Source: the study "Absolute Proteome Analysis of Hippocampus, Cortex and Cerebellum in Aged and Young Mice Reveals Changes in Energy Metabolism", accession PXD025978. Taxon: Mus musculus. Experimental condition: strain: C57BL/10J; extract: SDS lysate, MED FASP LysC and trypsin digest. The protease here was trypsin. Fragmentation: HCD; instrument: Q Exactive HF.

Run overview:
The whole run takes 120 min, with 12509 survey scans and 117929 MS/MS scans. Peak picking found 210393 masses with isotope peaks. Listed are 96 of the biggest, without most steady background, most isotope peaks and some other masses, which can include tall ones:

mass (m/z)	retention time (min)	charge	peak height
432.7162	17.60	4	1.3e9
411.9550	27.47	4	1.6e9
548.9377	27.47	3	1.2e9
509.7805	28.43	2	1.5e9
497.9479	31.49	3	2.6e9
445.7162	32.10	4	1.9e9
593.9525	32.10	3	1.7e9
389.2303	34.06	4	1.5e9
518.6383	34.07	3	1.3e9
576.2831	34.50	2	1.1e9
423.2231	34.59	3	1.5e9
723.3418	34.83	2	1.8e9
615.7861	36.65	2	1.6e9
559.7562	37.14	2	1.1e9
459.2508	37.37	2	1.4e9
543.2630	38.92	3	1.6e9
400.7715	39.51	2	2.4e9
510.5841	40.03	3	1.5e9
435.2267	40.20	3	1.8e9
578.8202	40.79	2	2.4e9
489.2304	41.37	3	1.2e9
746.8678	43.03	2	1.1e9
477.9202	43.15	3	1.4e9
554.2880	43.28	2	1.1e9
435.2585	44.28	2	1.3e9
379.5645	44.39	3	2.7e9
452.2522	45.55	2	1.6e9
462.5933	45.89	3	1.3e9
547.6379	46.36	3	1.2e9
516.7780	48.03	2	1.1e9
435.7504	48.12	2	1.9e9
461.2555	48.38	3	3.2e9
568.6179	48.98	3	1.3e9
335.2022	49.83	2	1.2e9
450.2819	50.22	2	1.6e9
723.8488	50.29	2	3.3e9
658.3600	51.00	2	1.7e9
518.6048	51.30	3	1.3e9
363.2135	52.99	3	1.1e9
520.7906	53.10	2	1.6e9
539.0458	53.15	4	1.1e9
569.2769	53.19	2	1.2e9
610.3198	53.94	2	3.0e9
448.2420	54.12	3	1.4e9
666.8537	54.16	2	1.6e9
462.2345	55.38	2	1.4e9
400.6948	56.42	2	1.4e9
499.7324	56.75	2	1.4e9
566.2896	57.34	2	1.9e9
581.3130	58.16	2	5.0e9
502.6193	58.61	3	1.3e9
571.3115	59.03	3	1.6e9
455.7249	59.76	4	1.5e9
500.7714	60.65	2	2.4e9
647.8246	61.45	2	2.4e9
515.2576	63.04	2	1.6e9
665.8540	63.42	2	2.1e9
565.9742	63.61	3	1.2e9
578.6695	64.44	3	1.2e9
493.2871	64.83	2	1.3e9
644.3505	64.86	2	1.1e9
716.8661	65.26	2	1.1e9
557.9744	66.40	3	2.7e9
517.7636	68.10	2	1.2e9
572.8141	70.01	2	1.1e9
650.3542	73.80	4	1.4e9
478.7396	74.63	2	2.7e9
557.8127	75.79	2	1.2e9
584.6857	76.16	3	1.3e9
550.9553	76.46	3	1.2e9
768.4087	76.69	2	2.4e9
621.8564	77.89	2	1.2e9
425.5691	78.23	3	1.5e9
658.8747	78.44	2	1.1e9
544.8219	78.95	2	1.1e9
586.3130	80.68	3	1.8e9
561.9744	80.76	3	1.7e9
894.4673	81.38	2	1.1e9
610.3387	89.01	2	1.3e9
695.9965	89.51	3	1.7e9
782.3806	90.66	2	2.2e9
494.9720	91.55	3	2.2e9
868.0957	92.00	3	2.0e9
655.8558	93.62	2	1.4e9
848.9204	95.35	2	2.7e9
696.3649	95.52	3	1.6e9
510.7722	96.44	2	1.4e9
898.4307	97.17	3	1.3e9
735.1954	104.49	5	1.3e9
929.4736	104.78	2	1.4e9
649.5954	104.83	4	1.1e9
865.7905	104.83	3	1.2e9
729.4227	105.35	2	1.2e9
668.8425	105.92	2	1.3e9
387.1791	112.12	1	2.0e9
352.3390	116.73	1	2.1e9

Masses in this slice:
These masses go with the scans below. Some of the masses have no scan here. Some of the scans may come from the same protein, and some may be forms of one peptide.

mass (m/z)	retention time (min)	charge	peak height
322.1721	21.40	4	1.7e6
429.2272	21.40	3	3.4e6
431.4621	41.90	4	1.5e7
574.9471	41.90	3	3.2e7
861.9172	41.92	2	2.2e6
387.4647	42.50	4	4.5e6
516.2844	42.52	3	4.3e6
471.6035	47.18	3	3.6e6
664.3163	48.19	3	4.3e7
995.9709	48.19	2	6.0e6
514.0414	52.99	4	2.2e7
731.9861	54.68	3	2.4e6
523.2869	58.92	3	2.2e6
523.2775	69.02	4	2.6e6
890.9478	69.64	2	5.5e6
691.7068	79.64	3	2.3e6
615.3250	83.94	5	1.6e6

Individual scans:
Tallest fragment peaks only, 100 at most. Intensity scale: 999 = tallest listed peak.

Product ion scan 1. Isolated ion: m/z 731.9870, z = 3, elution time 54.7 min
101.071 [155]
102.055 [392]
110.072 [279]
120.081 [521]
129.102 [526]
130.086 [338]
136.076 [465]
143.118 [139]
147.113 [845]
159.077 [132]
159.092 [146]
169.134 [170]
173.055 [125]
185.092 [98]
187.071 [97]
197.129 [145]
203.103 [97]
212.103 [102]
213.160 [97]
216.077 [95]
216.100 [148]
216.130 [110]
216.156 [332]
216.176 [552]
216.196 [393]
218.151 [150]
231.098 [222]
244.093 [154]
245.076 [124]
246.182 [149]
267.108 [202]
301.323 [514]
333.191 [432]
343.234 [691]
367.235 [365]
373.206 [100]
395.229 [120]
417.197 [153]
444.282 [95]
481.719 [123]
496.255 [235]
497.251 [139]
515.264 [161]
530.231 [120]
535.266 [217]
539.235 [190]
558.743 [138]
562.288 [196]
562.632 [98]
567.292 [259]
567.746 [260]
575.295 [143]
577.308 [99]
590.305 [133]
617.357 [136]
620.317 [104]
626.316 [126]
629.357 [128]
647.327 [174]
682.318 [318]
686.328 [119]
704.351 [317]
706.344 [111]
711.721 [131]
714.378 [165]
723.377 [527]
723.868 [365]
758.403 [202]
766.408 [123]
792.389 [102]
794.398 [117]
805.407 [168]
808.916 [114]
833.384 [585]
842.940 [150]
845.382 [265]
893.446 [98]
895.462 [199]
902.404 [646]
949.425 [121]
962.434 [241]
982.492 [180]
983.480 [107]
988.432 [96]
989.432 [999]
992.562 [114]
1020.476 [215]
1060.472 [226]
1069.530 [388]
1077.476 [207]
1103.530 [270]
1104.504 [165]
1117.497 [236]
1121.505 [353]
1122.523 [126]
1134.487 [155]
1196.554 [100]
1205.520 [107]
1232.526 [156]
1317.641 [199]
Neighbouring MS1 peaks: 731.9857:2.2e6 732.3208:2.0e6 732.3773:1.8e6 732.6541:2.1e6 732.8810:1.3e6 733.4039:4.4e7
Fragment assignments: Q immonium at 101.071; E immonium at 102.055; F immonium at 120.081; y1-H2O at 129.102; y1-NH3 at 130.086; Y immonium at 136.076; y1 at 147.113; internal-TG at 159.077; W immonium at 159.092; internal-DG at 173.055; internal-GE at 187.071; internal-GGE at 244.093; internal-ED at 245.076; y2 at 333.191; b8++ at 417.197; b9++ at 481.719; y3 at 496.255; b10-H2O++ at 530.231; b10++ at 539.235; b11-H2O++ at 558.743; y4 at 567.292; b11++ at 567.746; b5 at 590.305; b6 at 647.327; y5 at 682.318; b7-H2O at 686.328; b7 at 704.351; b8 at 833.384; y6 at 845.382; y7 at 902.404; b9 at 962.434; y8 at 989.432; y9 at 1060.472; b10 at 1077.476; y10 at 1117.497; b11 at 1134.487; b12 at 1205.520; y11 at 1232.526
Shortlist:
  FGRQTGGEEDGASGYDAYWK 0.99

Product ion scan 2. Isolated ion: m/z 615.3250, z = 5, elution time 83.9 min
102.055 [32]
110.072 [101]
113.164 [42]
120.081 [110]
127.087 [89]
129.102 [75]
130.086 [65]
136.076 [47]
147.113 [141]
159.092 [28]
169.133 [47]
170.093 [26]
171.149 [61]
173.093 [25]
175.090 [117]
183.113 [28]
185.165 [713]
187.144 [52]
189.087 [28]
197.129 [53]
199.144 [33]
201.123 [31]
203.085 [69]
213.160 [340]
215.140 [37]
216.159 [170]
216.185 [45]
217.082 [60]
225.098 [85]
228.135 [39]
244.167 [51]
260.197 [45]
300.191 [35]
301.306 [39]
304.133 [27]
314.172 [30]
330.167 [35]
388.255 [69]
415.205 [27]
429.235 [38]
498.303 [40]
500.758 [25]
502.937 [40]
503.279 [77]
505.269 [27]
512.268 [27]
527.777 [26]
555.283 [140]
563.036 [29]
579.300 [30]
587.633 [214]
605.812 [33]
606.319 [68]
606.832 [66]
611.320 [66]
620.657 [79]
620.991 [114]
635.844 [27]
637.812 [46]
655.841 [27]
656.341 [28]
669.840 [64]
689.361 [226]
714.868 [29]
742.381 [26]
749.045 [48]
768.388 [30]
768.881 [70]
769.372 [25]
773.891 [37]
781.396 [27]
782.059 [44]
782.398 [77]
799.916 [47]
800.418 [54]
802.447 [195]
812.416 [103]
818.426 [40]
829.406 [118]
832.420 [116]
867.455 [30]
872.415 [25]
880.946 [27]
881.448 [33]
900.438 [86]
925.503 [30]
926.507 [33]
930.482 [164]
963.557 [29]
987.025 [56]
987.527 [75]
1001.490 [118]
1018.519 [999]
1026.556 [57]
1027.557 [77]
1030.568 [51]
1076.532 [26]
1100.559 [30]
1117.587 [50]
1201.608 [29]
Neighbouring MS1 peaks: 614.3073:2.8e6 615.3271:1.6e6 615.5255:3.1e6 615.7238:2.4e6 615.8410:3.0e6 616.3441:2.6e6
Fragment assignments: E immonium at 102.055; H immonium at 110.072; F immonium at 120.081; y1-H2O at 129.102; y1-NH3 at 130.086; y1 at 147.113; b2 at 225.098; y2 at 260.197; y7++ at 415.205; y4 at 498.303; b14+++ at 512.268; b10++ at 527.777; b15+++ at 555.283; b16+++ at 587.633; b17+++ at 620.657; b17+++ M+1 at 620.991; b12++ at 669.840; y7 at 829.406; b15++ at 832.420; b16++ at 880.946; b16++ M+1 at 881.448; y8 at 900.438; b17++ at 930.482; b18++ at 987.025; b18++ M+1 at 987.527; y9 at 1001.490; b19-H2O++ at 1027.557; y10 at 1100.559; b11 at 1201.608
Shortlist:
  SHFDGVRALAFHPVEPVLVTASEDHTLK 0.99
Apparently also in the isolation window: LVSELWDAGIK (2+, m/z 615.84): b2 at 213.160; b3 at 300.191; y4 at 388.255; b4 at 429.235; y5 at 503.279; y6 at 689.361; y7 at 802.447; y9 at 1018.519; y10 at 1117.587

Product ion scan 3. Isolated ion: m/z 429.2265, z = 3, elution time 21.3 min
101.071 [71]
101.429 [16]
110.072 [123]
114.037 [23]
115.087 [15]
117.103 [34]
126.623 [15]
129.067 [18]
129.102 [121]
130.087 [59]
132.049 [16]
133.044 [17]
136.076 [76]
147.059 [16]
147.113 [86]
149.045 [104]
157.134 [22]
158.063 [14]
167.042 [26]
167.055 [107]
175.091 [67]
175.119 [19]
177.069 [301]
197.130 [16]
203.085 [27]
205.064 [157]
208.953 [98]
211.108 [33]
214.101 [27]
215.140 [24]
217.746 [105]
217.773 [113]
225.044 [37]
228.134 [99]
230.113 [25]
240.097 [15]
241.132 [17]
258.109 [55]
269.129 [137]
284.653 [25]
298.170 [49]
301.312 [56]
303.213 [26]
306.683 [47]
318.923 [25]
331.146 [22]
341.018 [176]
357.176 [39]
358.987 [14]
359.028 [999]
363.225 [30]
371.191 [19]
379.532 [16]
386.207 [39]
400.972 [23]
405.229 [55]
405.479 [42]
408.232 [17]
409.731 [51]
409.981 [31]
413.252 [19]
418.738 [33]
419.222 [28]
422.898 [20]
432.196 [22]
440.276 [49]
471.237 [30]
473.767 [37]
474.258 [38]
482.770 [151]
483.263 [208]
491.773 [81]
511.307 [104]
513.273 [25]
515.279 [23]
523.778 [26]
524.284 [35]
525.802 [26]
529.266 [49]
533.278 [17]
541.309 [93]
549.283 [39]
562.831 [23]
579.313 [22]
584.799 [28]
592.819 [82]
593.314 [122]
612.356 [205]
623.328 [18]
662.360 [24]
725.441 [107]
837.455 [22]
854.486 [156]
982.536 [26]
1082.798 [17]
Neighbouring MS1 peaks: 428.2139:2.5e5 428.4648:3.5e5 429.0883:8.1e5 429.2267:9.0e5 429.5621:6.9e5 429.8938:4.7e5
Fragment assignments: Q immonium at 101.071; H immonium at 110.072; y1-H2O at 129.102; y1-NH3 at 130.087; y1 at 147.113; a2 at 177.069; b2 at 205.064; y5-NH3++ at 298.170; y2 at 303.213; y5++ at 306.683; internal-CVQ at 331.146; internal-VQE at 357.176; y6++ at 363.225; internal-QEI at 371.191; y7-H2O++ at 418.738; b4 at 432.196; y3 at 440.276; y8-H2O++ at 482.770; y8-NH3++ at 483.263; y8++ at 491.773; y4 at 511.307; y9++ at 541.309; y10++ at 592.819; y5 at 612.356; y6 at 725.441; y7-NH3 at 837.455; y7 at 854.486; y8 at 982.536
Shortlist:
  TCVQEITAHRK 0.99

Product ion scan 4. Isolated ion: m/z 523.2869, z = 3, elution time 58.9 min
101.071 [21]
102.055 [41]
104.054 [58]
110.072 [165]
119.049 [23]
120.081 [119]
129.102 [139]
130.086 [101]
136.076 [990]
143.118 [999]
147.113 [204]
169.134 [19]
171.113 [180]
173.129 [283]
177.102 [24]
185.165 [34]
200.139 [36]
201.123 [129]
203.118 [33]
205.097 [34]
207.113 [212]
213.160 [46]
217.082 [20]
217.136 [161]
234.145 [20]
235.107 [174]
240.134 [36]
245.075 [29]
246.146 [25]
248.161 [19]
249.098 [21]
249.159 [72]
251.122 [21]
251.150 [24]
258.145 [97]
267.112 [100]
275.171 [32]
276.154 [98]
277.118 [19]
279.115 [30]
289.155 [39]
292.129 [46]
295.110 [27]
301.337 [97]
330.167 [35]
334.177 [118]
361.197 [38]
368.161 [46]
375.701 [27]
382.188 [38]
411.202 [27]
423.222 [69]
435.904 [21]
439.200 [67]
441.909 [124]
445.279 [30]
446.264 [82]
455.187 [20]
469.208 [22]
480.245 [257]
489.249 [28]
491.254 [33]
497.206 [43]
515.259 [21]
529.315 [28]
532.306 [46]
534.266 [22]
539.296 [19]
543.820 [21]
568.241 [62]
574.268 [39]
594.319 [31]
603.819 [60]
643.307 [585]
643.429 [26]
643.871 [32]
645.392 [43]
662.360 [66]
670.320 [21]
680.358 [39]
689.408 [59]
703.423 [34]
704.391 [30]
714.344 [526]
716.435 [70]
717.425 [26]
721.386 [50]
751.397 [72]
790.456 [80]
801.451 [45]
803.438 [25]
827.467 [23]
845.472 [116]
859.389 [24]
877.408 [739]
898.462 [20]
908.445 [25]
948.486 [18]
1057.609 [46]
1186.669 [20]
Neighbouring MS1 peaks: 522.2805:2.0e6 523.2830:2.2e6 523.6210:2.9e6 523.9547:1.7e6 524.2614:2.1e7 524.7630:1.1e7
Fragment assignments: E immonium at 102.055; M immonium at 104.054; H immonium at 110.072; y1-H2O at 129.102; y1-NH3 at 130.086; y1 at 147.113; a2 at 217.136; y2 at 234.145; b3 at 382.188; y11+++ at 441.909; y9++ at 529.315; y11++ at 662.360; y5 at 689.408; y6 at 790.456; y9 at 1057.609; y10 at 1186.669
Shortlist:
  MIHEGPLTWRISK 0.90

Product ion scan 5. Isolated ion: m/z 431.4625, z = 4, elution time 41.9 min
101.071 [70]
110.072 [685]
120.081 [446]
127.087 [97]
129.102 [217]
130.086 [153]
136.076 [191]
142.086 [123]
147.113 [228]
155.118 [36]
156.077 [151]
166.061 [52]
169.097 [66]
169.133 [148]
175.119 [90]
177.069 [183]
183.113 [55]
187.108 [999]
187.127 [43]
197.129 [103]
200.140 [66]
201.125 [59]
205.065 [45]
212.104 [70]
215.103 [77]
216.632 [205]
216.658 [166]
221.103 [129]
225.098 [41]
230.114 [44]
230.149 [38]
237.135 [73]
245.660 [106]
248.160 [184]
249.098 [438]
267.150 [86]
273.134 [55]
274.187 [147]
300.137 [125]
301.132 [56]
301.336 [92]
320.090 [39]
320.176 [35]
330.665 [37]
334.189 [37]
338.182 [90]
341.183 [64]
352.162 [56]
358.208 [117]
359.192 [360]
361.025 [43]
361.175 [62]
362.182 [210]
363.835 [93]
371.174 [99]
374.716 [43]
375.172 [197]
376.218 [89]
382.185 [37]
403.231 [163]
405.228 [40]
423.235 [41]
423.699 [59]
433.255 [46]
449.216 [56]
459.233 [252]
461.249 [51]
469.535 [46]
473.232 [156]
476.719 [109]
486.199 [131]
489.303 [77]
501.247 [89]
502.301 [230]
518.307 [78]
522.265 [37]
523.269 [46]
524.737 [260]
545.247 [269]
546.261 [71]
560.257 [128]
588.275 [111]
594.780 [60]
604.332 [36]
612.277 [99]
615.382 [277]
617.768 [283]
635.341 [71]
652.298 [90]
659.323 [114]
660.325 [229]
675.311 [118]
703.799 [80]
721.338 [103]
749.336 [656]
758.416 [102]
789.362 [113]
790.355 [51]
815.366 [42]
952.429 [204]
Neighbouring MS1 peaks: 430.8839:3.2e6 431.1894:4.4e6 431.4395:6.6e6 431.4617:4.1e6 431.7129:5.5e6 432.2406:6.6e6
Fragment assignments: Q immonium at 101.071; H immonium at 110.072; y1-H2O at 129.102; y1-NH3 at 130.086; Y immonium at 136.076; y1 at 147.113; y2-H2O at 230.149; y2 at 248.160; internal-PVC at 300.137; b2 at 320.176; internal-HPV at 334.189; y3-H2O at 358.208; y3-NH3 at 359.192; internal-PVCA at 371.174; b5++ at 375.172; y3 at 376.218; b6++ at 423.699; b3 at 449.216; b7++ at 473.232; internal-PVCAD at 486.199; y4 at 489.303; b8++ at 524.737; b9++ at 560.257; y5 at 604.332; b4 at 612.277; b10++ at 617.768; a5 at 721.338; b5 at 749.336
Shortlist:
  RYEYHPVCADLQTK 0.99

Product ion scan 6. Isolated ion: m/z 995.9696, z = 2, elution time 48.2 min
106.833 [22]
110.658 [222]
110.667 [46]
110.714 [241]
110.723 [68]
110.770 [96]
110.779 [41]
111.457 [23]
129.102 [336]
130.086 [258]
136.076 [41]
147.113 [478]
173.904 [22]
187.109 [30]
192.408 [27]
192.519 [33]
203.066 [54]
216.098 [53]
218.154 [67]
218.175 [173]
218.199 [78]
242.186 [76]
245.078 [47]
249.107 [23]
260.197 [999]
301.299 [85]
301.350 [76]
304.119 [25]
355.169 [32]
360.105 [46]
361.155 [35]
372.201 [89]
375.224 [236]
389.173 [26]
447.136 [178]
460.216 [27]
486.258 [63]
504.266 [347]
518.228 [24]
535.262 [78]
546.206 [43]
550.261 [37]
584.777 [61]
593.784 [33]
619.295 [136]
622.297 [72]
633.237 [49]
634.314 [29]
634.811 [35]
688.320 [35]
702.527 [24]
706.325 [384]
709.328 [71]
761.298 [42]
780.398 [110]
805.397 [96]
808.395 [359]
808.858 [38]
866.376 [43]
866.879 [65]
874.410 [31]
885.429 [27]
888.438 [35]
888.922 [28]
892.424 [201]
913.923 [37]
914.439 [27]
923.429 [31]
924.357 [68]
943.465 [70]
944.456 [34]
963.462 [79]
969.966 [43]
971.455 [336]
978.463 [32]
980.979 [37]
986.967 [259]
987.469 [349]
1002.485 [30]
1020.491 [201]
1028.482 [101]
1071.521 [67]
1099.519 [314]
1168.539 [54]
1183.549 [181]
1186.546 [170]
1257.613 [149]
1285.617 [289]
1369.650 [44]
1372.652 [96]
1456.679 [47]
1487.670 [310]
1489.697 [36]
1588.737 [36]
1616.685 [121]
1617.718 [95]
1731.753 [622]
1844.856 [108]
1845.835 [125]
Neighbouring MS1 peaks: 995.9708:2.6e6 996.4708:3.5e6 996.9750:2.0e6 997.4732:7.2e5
Fragment assignments: y1-H2O at 129.102; y1-NH3 at 130.086; Y immonium at 136.076; y1 at 147.113; internal-SV at 187.109; internal-SD at 203.066; b2 at 216.098; y2-H2O at 242.186; internal-DE at 245.078; y2 at 260.197; b3-NH3 at 355.169; internal-DED at 360.105; b3 at 372.201; y3 at 375.224; internal-SDED at 447.136; y4-H2O at 486.258; y4 at 504.266; b4-NH3 at 518.228; b4 at 535.262; b10++ at 550.261; b11-H2O++ at 584.777; b11++ at 593.784; y5 at 619.295; b5 at 622.297; b12-H2O++ at 634.314; b12-H2O++ M+1 at 634.811; y6-H2O at 688.320; y6 at 706.325; b6 at 709.328; a7 at 780.398; y7 at 805.397; b7 at 808.395; b15++ at 808.858; b16++ at 866.376; b16++ M+1 at 866.879; y8-H2O at 874.410; y16++ at 888.438; y8 at 892.424; b17-H2O++ at 913.923; a8 at 943.465; y9 at 963.462; b8 at 971.455; parent-H2O++ at 986.967; parent-NH3++ at 987.469; y10-H2O at 1002.485; y10 at 1020.491; b9 at 1028.482; a10 at 1071.521; b10 at 1099.519; b11-H2O at 1168.539; y11 at 1183.549; b11 at 1186.546; b12 at 1285.617; y13 at 1369.650; b13 at 1372.652; y14 at 1456.679; b14 at 1487.670; b16 at 1731.753; b17 at 1844.856
Shortlist:
  SQRYSSVYGASVSDEDLK 0.99

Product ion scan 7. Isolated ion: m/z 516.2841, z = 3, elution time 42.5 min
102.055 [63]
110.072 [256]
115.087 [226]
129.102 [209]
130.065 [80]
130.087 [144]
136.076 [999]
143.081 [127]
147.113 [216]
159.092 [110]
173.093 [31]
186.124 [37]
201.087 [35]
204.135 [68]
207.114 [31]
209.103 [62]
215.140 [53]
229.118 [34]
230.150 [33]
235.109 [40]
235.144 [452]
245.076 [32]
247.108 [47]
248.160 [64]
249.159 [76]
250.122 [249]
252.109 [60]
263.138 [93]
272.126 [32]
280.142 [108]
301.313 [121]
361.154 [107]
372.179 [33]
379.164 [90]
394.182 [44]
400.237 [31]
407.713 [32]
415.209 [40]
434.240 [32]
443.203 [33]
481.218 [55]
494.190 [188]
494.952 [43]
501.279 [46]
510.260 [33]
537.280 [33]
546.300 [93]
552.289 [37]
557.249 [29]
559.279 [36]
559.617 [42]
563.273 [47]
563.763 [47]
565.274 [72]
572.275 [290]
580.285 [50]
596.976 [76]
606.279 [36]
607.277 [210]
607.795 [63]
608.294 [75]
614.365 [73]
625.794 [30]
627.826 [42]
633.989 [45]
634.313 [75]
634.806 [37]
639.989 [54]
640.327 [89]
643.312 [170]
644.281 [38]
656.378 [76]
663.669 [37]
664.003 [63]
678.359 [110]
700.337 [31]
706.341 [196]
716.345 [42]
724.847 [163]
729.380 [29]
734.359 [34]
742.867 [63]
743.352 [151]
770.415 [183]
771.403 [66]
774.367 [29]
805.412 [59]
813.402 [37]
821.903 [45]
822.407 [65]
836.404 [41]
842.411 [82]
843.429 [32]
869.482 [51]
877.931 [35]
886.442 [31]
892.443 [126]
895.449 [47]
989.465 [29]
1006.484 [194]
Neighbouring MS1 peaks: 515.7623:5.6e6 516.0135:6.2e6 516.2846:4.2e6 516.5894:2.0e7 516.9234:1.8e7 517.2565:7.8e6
Fragment assignments: E immonium at 102.055; y1-H2O at 129.102; y1-NH3 at 130.087; y1 at 147.113; y2-CH4SO at 230.150; parent-CH4SO+++ at 494.952; y4-CH4SO at 501.279; y4 at 565.274; y5-CH4SO at 614.365; b6 at 656.378; y5 at 678.359; b7 at 770.415; b8 at 869.482
Shortlist:
  GIRLSENVIDRM[Oxidation]K 0.90

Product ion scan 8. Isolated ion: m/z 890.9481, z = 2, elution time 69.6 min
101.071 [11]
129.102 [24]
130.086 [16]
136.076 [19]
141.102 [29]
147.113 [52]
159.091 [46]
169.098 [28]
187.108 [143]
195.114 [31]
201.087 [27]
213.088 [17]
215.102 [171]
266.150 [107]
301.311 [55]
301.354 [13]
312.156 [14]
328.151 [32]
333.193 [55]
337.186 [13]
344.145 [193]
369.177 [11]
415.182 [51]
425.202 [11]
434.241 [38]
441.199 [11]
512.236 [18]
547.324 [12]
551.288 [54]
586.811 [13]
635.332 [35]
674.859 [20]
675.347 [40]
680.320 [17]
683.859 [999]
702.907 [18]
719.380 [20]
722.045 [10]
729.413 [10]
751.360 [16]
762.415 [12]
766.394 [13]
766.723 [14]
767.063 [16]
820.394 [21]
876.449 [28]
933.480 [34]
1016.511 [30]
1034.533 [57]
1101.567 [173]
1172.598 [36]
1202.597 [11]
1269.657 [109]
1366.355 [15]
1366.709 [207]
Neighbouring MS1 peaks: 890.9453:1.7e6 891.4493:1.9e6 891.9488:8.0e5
Fragment assignments: Q immonium at 101.071; y1-H2O at 129.102; y1-NH3 at 130.086; internal-AP-CO at 141.102; y1 at 147.113; W immonium at 159.091; internal-AP at 169.098; a2 at 187.108; internal-PP at 195.114; internal-EA at 201.087; b2 at 215.102; internal-APP at 266.150; y2 at 333.193; internal-APPA at 337.186; b3 at 344.145; b4 at 415.182; y3 at 434.241; b5 at 512.236; y4 at 547.324; y9++ at 551.288; y10++ at 586.811; y11++ at 635.332; y12-H2O++ at 674.859; y12-NH3++ at 675.347; b7 at 680.320; y12++ at 683.859; y13++ at 719.380; y6 at 762.415; y7 at 876.449; y9 at 1101.567; y10 at 1172.598; y11 at 1269.657; y12 at 1366.709
Shortlist:
  DVEAPPAPQNSQLTWK 0.99

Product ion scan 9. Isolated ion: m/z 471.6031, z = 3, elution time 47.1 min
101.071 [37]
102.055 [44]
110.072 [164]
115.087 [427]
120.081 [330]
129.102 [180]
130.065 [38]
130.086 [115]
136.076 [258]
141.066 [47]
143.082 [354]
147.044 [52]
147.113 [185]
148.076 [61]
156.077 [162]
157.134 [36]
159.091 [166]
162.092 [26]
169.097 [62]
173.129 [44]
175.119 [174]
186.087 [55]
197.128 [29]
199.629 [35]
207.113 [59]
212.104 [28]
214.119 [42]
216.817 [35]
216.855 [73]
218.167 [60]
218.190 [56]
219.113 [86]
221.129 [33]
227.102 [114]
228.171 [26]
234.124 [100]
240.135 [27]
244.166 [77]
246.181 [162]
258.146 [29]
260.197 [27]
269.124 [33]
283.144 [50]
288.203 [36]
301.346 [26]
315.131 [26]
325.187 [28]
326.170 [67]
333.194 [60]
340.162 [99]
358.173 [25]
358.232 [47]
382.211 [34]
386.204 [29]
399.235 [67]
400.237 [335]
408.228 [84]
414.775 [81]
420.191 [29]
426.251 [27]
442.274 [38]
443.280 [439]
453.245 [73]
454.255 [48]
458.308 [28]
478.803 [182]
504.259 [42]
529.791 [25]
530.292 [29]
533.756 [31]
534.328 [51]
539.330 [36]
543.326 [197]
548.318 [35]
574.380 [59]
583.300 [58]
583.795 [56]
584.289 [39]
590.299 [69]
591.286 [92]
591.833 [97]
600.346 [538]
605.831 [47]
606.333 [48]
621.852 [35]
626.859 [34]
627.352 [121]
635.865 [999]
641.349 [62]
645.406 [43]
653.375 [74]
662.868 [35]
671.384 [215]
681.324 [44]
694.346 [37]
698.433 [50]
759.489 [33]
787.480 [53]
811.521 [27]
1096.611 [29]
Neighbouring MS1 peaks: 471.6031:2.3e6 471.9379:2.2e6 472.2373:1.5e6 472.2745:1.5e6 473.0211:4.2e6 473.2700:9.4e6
Fragment assignments: Q immonium at 101.071; E immonium at 102.055; a2 at 115.087; b2 at 143.082; y1 at 175.119; b3 at 214.119; y2 at 288.203; internal-ANE at 315.131; y6++ at 358.232; y7++ at 414.775; y4 at 458.308; y8++ at 478.803; y9++ at 543.326; y10-NH3++ at 591.833; y10++ at 600.346; y11-H2O++ at 626.859; y11-NH3++ at 627.352; y11++ at 635.865; y12-NH3++ at 662.868; y12++ at 671.384; b7-NH3 at 681.324; y6-NH3 at 698.433; y7-NH3 at 811.521
Shortlist:
  AAANEQLTRAVLR 0.99

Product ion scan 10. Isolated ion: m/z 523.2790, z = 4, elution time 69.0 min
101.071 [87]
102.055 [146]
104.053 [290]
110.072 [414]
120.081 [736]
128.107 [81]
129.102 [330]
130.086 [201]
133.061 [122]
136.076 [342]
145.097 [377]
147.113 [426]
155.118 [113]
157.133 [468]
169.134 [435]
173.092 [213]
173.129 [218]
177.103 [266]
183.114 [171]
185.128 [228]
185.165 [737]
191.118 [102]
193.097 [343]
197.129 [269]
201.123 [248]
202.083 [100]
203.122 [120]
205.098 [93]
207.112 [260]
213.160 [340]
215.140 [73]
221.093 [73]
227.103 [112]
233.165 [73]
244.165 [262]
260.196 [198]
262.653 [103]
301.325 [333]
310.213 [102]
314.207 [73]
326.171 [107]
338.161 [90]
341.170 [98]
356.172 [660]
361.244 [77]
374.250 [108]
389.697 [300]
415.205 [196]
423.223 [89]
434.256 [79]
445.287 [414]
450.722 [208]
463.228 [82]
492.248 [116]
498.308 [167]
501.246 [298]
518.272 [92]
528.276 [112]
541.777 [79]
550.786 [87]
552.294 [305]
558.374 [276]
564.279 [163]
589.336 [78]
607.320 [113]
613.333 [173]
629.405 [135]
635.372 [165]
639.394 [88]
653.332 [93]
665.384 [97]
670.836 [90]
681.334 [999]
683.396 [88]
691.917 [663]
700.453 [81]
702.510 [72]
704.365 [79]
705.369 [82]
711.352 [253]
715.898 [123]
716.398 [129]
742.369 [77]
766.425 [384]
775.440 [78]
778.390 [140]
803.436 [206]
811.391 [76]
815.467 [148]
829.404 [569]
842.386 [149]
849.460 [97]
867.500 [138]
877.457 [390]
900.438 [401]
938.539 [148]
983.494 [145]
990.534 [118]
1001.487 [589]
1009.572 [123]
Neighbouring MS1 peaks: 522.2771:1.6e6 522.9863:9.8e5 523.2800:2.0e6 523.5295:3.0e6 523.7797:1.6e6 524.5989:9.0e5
Against scan 2, this peptide measures about 982.50 Da lighter. Recurring here: scan 2's y1, y2, y4, y7, y7++, y8 and y9. Shifted by that mass, divided by the ion's charge: that scan's b15++ to 341.170 (b6++ here), b16++ to 389.697 (b7++ here).
Fragment assignments: E immonium at 102.055; H immonium at 110.072; F immonium at 120.081; y1-H2O at 129.102; y1-NH3 at 130.086; y1 at 147.113; a2 at 191.118; y2 at 260.196; internal-PVL at 310.213; internal-LVT at 314.207; internal-PVE at 326.171; b3-H2O at 338.161; b6++ at 341.170; b3 at 356.172; y3 at 361.244; b7++ at 389.697; y7++ at 415.205; internal-PVEP at 423.223; y8++ at 450.722; internal-HPVE at 463.228; y9-H2O++ at 492.248; y4 at 498.308; y9++ at 501.246; y10-H2O++ at 541.777; y10++ at 550.786; b5 at 552.294; y11++ at 607.320; y5 at 613.333; internal-PVEPVL at 635.372; b6 at 681.334; y6 at 742.369; b7 at 778.390; y7-H2O at 811.391; y7 at 829.404; a8 at 849.460; b8 at 877.457; y8 at 900.438; b9 at 990.534; y9 at 1001.487
Shortlist:
  AFHPVEPVLVTASEDHTLK 0.99

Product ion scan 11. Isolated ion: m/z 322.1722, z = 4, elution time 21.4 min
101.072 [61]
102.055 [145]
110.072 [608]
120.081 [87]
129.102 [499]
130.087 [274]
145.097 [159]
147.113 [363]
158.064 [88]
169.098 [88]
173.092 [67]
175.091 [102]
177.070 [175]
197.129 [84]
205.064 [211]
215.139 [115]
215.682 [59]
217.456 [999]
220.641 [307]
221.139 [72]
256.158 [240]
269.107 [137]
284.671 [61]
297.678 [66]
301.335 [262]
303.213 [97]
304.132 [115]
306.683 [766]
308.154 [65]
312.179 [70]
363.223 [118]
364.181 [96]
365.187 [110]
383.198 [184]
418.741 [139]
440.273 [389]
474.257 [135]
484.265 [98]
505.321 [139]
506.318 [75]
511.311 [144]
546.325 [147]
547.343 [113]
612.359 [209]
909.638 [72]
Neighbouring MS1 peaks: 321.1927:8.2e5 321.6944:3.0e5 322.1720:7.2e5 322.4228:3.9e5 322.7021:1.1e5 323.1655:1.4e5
The same neutral mass as scan 3, in a different charge state and at about the same time. Shared peaks include that scan's b2, y1, y2, y3, y4, y5, y5++ and y6++.
Fragment assignments: Q immonium at 101.072; E immonium at 102.055; H immonium at 110.072; y1-H2O at 129.102; y1-NH3 at 130.087; internal-TA-CO at 145.097; y1 at 147.113; internal-TA at 173.092; a2 at 177.070; internal-IT-H2O at 197.129; b2 at 205.064; internal-IT at 215.139; y3++ at 220.641; y4++ at 256.158; y5-H2O++ at 297.678; y2 at 303.213; b3 at 304.132; y5++ at 306.683; y6++ at 363.223; y7-H2O++ at 418.741; y3 at 440.273; y4 at 511.311; y5 at 612.359
Shortlist:
  TCVQEITAHRK 0.99

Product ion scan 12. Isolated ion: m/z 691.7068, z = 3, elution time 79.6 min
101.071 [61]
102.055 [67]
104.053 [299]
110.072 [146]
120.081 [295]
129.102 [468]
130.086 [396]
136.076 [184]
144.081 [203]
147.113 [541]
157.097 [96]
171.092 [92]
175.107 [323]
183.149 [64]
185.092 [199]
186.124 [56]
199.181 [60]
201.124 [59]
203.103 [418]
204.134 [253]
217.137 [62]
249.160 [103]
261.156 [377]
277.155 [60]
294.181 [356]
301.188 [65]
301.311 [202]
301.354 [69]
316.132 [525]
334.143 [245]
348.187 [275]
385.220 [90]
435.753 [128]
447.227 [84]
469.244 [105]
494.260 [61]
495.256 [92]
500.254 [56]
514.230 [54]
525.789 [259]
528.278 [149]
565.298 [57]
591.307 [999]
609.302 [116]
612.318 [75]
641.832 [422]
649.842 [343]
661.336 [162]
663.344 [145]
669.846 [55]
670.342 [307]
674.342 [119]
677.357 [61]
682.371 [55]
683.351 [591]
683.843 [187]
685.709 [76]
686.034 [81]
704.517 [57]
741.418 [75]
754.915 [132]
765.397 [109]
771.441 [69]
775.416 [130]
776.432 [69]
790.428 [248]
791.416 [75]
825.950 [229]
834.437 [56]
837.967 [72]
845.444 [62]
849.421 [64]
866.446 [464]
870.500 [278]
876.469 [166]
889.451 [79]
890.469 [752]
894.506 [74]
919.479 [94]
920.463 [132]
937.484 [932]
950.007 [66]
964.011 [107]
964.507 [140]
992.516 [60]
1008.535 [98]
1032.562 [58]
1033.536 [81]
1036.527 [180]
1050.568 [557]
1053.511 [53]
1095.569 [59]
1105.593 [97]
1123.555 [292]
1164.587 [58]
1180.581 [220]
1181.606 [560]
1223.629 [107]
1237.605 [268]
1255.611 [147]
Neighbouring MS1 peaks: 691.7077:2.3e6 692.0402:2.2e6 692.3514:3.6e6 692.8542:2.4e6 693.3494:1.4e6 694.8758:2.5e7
Fragment assignments: E immonium at 102.055; F immonium at 120.081; y1-H2O at 129.102; y1-NH3 at 130.086; y1 at 147.113; y2-NH3 at 277.155; y2 at 294.181; b3 at 385.220; y4 at 494.260; y5 at 565.298; b12++ at 649.842; parent-H2O+++ at 685.709; parent-NH3+++ at 686.034; b7 at 741.418; b14++ at 754.915; b15++ at 790.428; b16++ at 825.950; b17++ at 890.469; y18-H2O++ at 950.007; b18++ at 964.011; b18++ M+1 at 964.507
Shortlist:
  RLDATALERASNPLAAEFK 0.90

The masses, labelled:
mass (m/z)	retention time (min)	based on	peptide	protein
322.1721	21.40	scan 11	TCVQEITAHRK	Strn3 (or a close relative)
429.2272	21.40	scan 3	TCVQEITAHRK	Strn3 (or a close relative)
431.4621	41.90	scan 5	RYEYHPVCADLQTK	Chchd3
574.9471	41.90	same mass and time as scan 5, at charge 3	RYEYHPVCADLQTK	Chchd3
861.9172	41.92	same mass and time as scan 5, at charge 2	RYEYHPVCADLQTK	Chchd3
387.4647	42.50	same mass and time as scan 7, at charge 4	GIRLSENVIDRM[Oxidation]K	Chchd3
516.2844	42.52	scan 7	GIRLSENVIDRM[Oxidation]K	Chchd3
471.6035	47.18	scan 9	AAANEQLTRAVLR	Chchd3
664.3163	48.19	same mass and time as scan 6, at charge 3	SQRYSSVYGASVSDEDLK	Chchd3
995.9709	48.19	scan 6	SQRYSSVYGASVSDEDLK	Chchd3
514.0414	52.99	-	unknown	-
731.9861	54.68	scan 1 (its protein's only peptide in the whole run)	FGRQTGGEEDGASGYDAYWK	Znf330 (rests on one peptide)
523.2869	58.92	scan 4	MIHEGPLTWRISK	Arhgef11
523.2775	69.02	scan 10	AFHPVEPVLVTASEDHTLK	Strn3
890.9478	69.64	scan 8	DVEAPPAPQNSQLTWK	Strn3
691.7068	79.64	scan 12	RLDATALERASNPLAAEFK	Arhgef11
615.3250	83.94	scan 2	SHFDGVRALAFHPVEPVLVTASEDHTLK	Strn3

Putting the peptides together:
- Scans 2, 3, 8, 10 and 11: 4 peptides of Striatin-3 (Strn3, Q9ERG2). These scans cover residues 158-173, 477-504 and 755-765 of its 796 residues. 1 of the peptides could also come from a close relative.
- Scans 4 and 12: 2 peptides of Rho guanine nucleotide exchange factor 11 (Arhgef11, Q68FM7). These scans cover residues 969-987 and 996-1008 of its 1552 residues.
- Scans 5, 6, 7 and 9: 4 peptides of MICOS complex subunit Mic19 (Chchd3, Q9CRB9). These scans cover residues 25-37, 46-63, 96-108 and 176-189 of its 227 residues.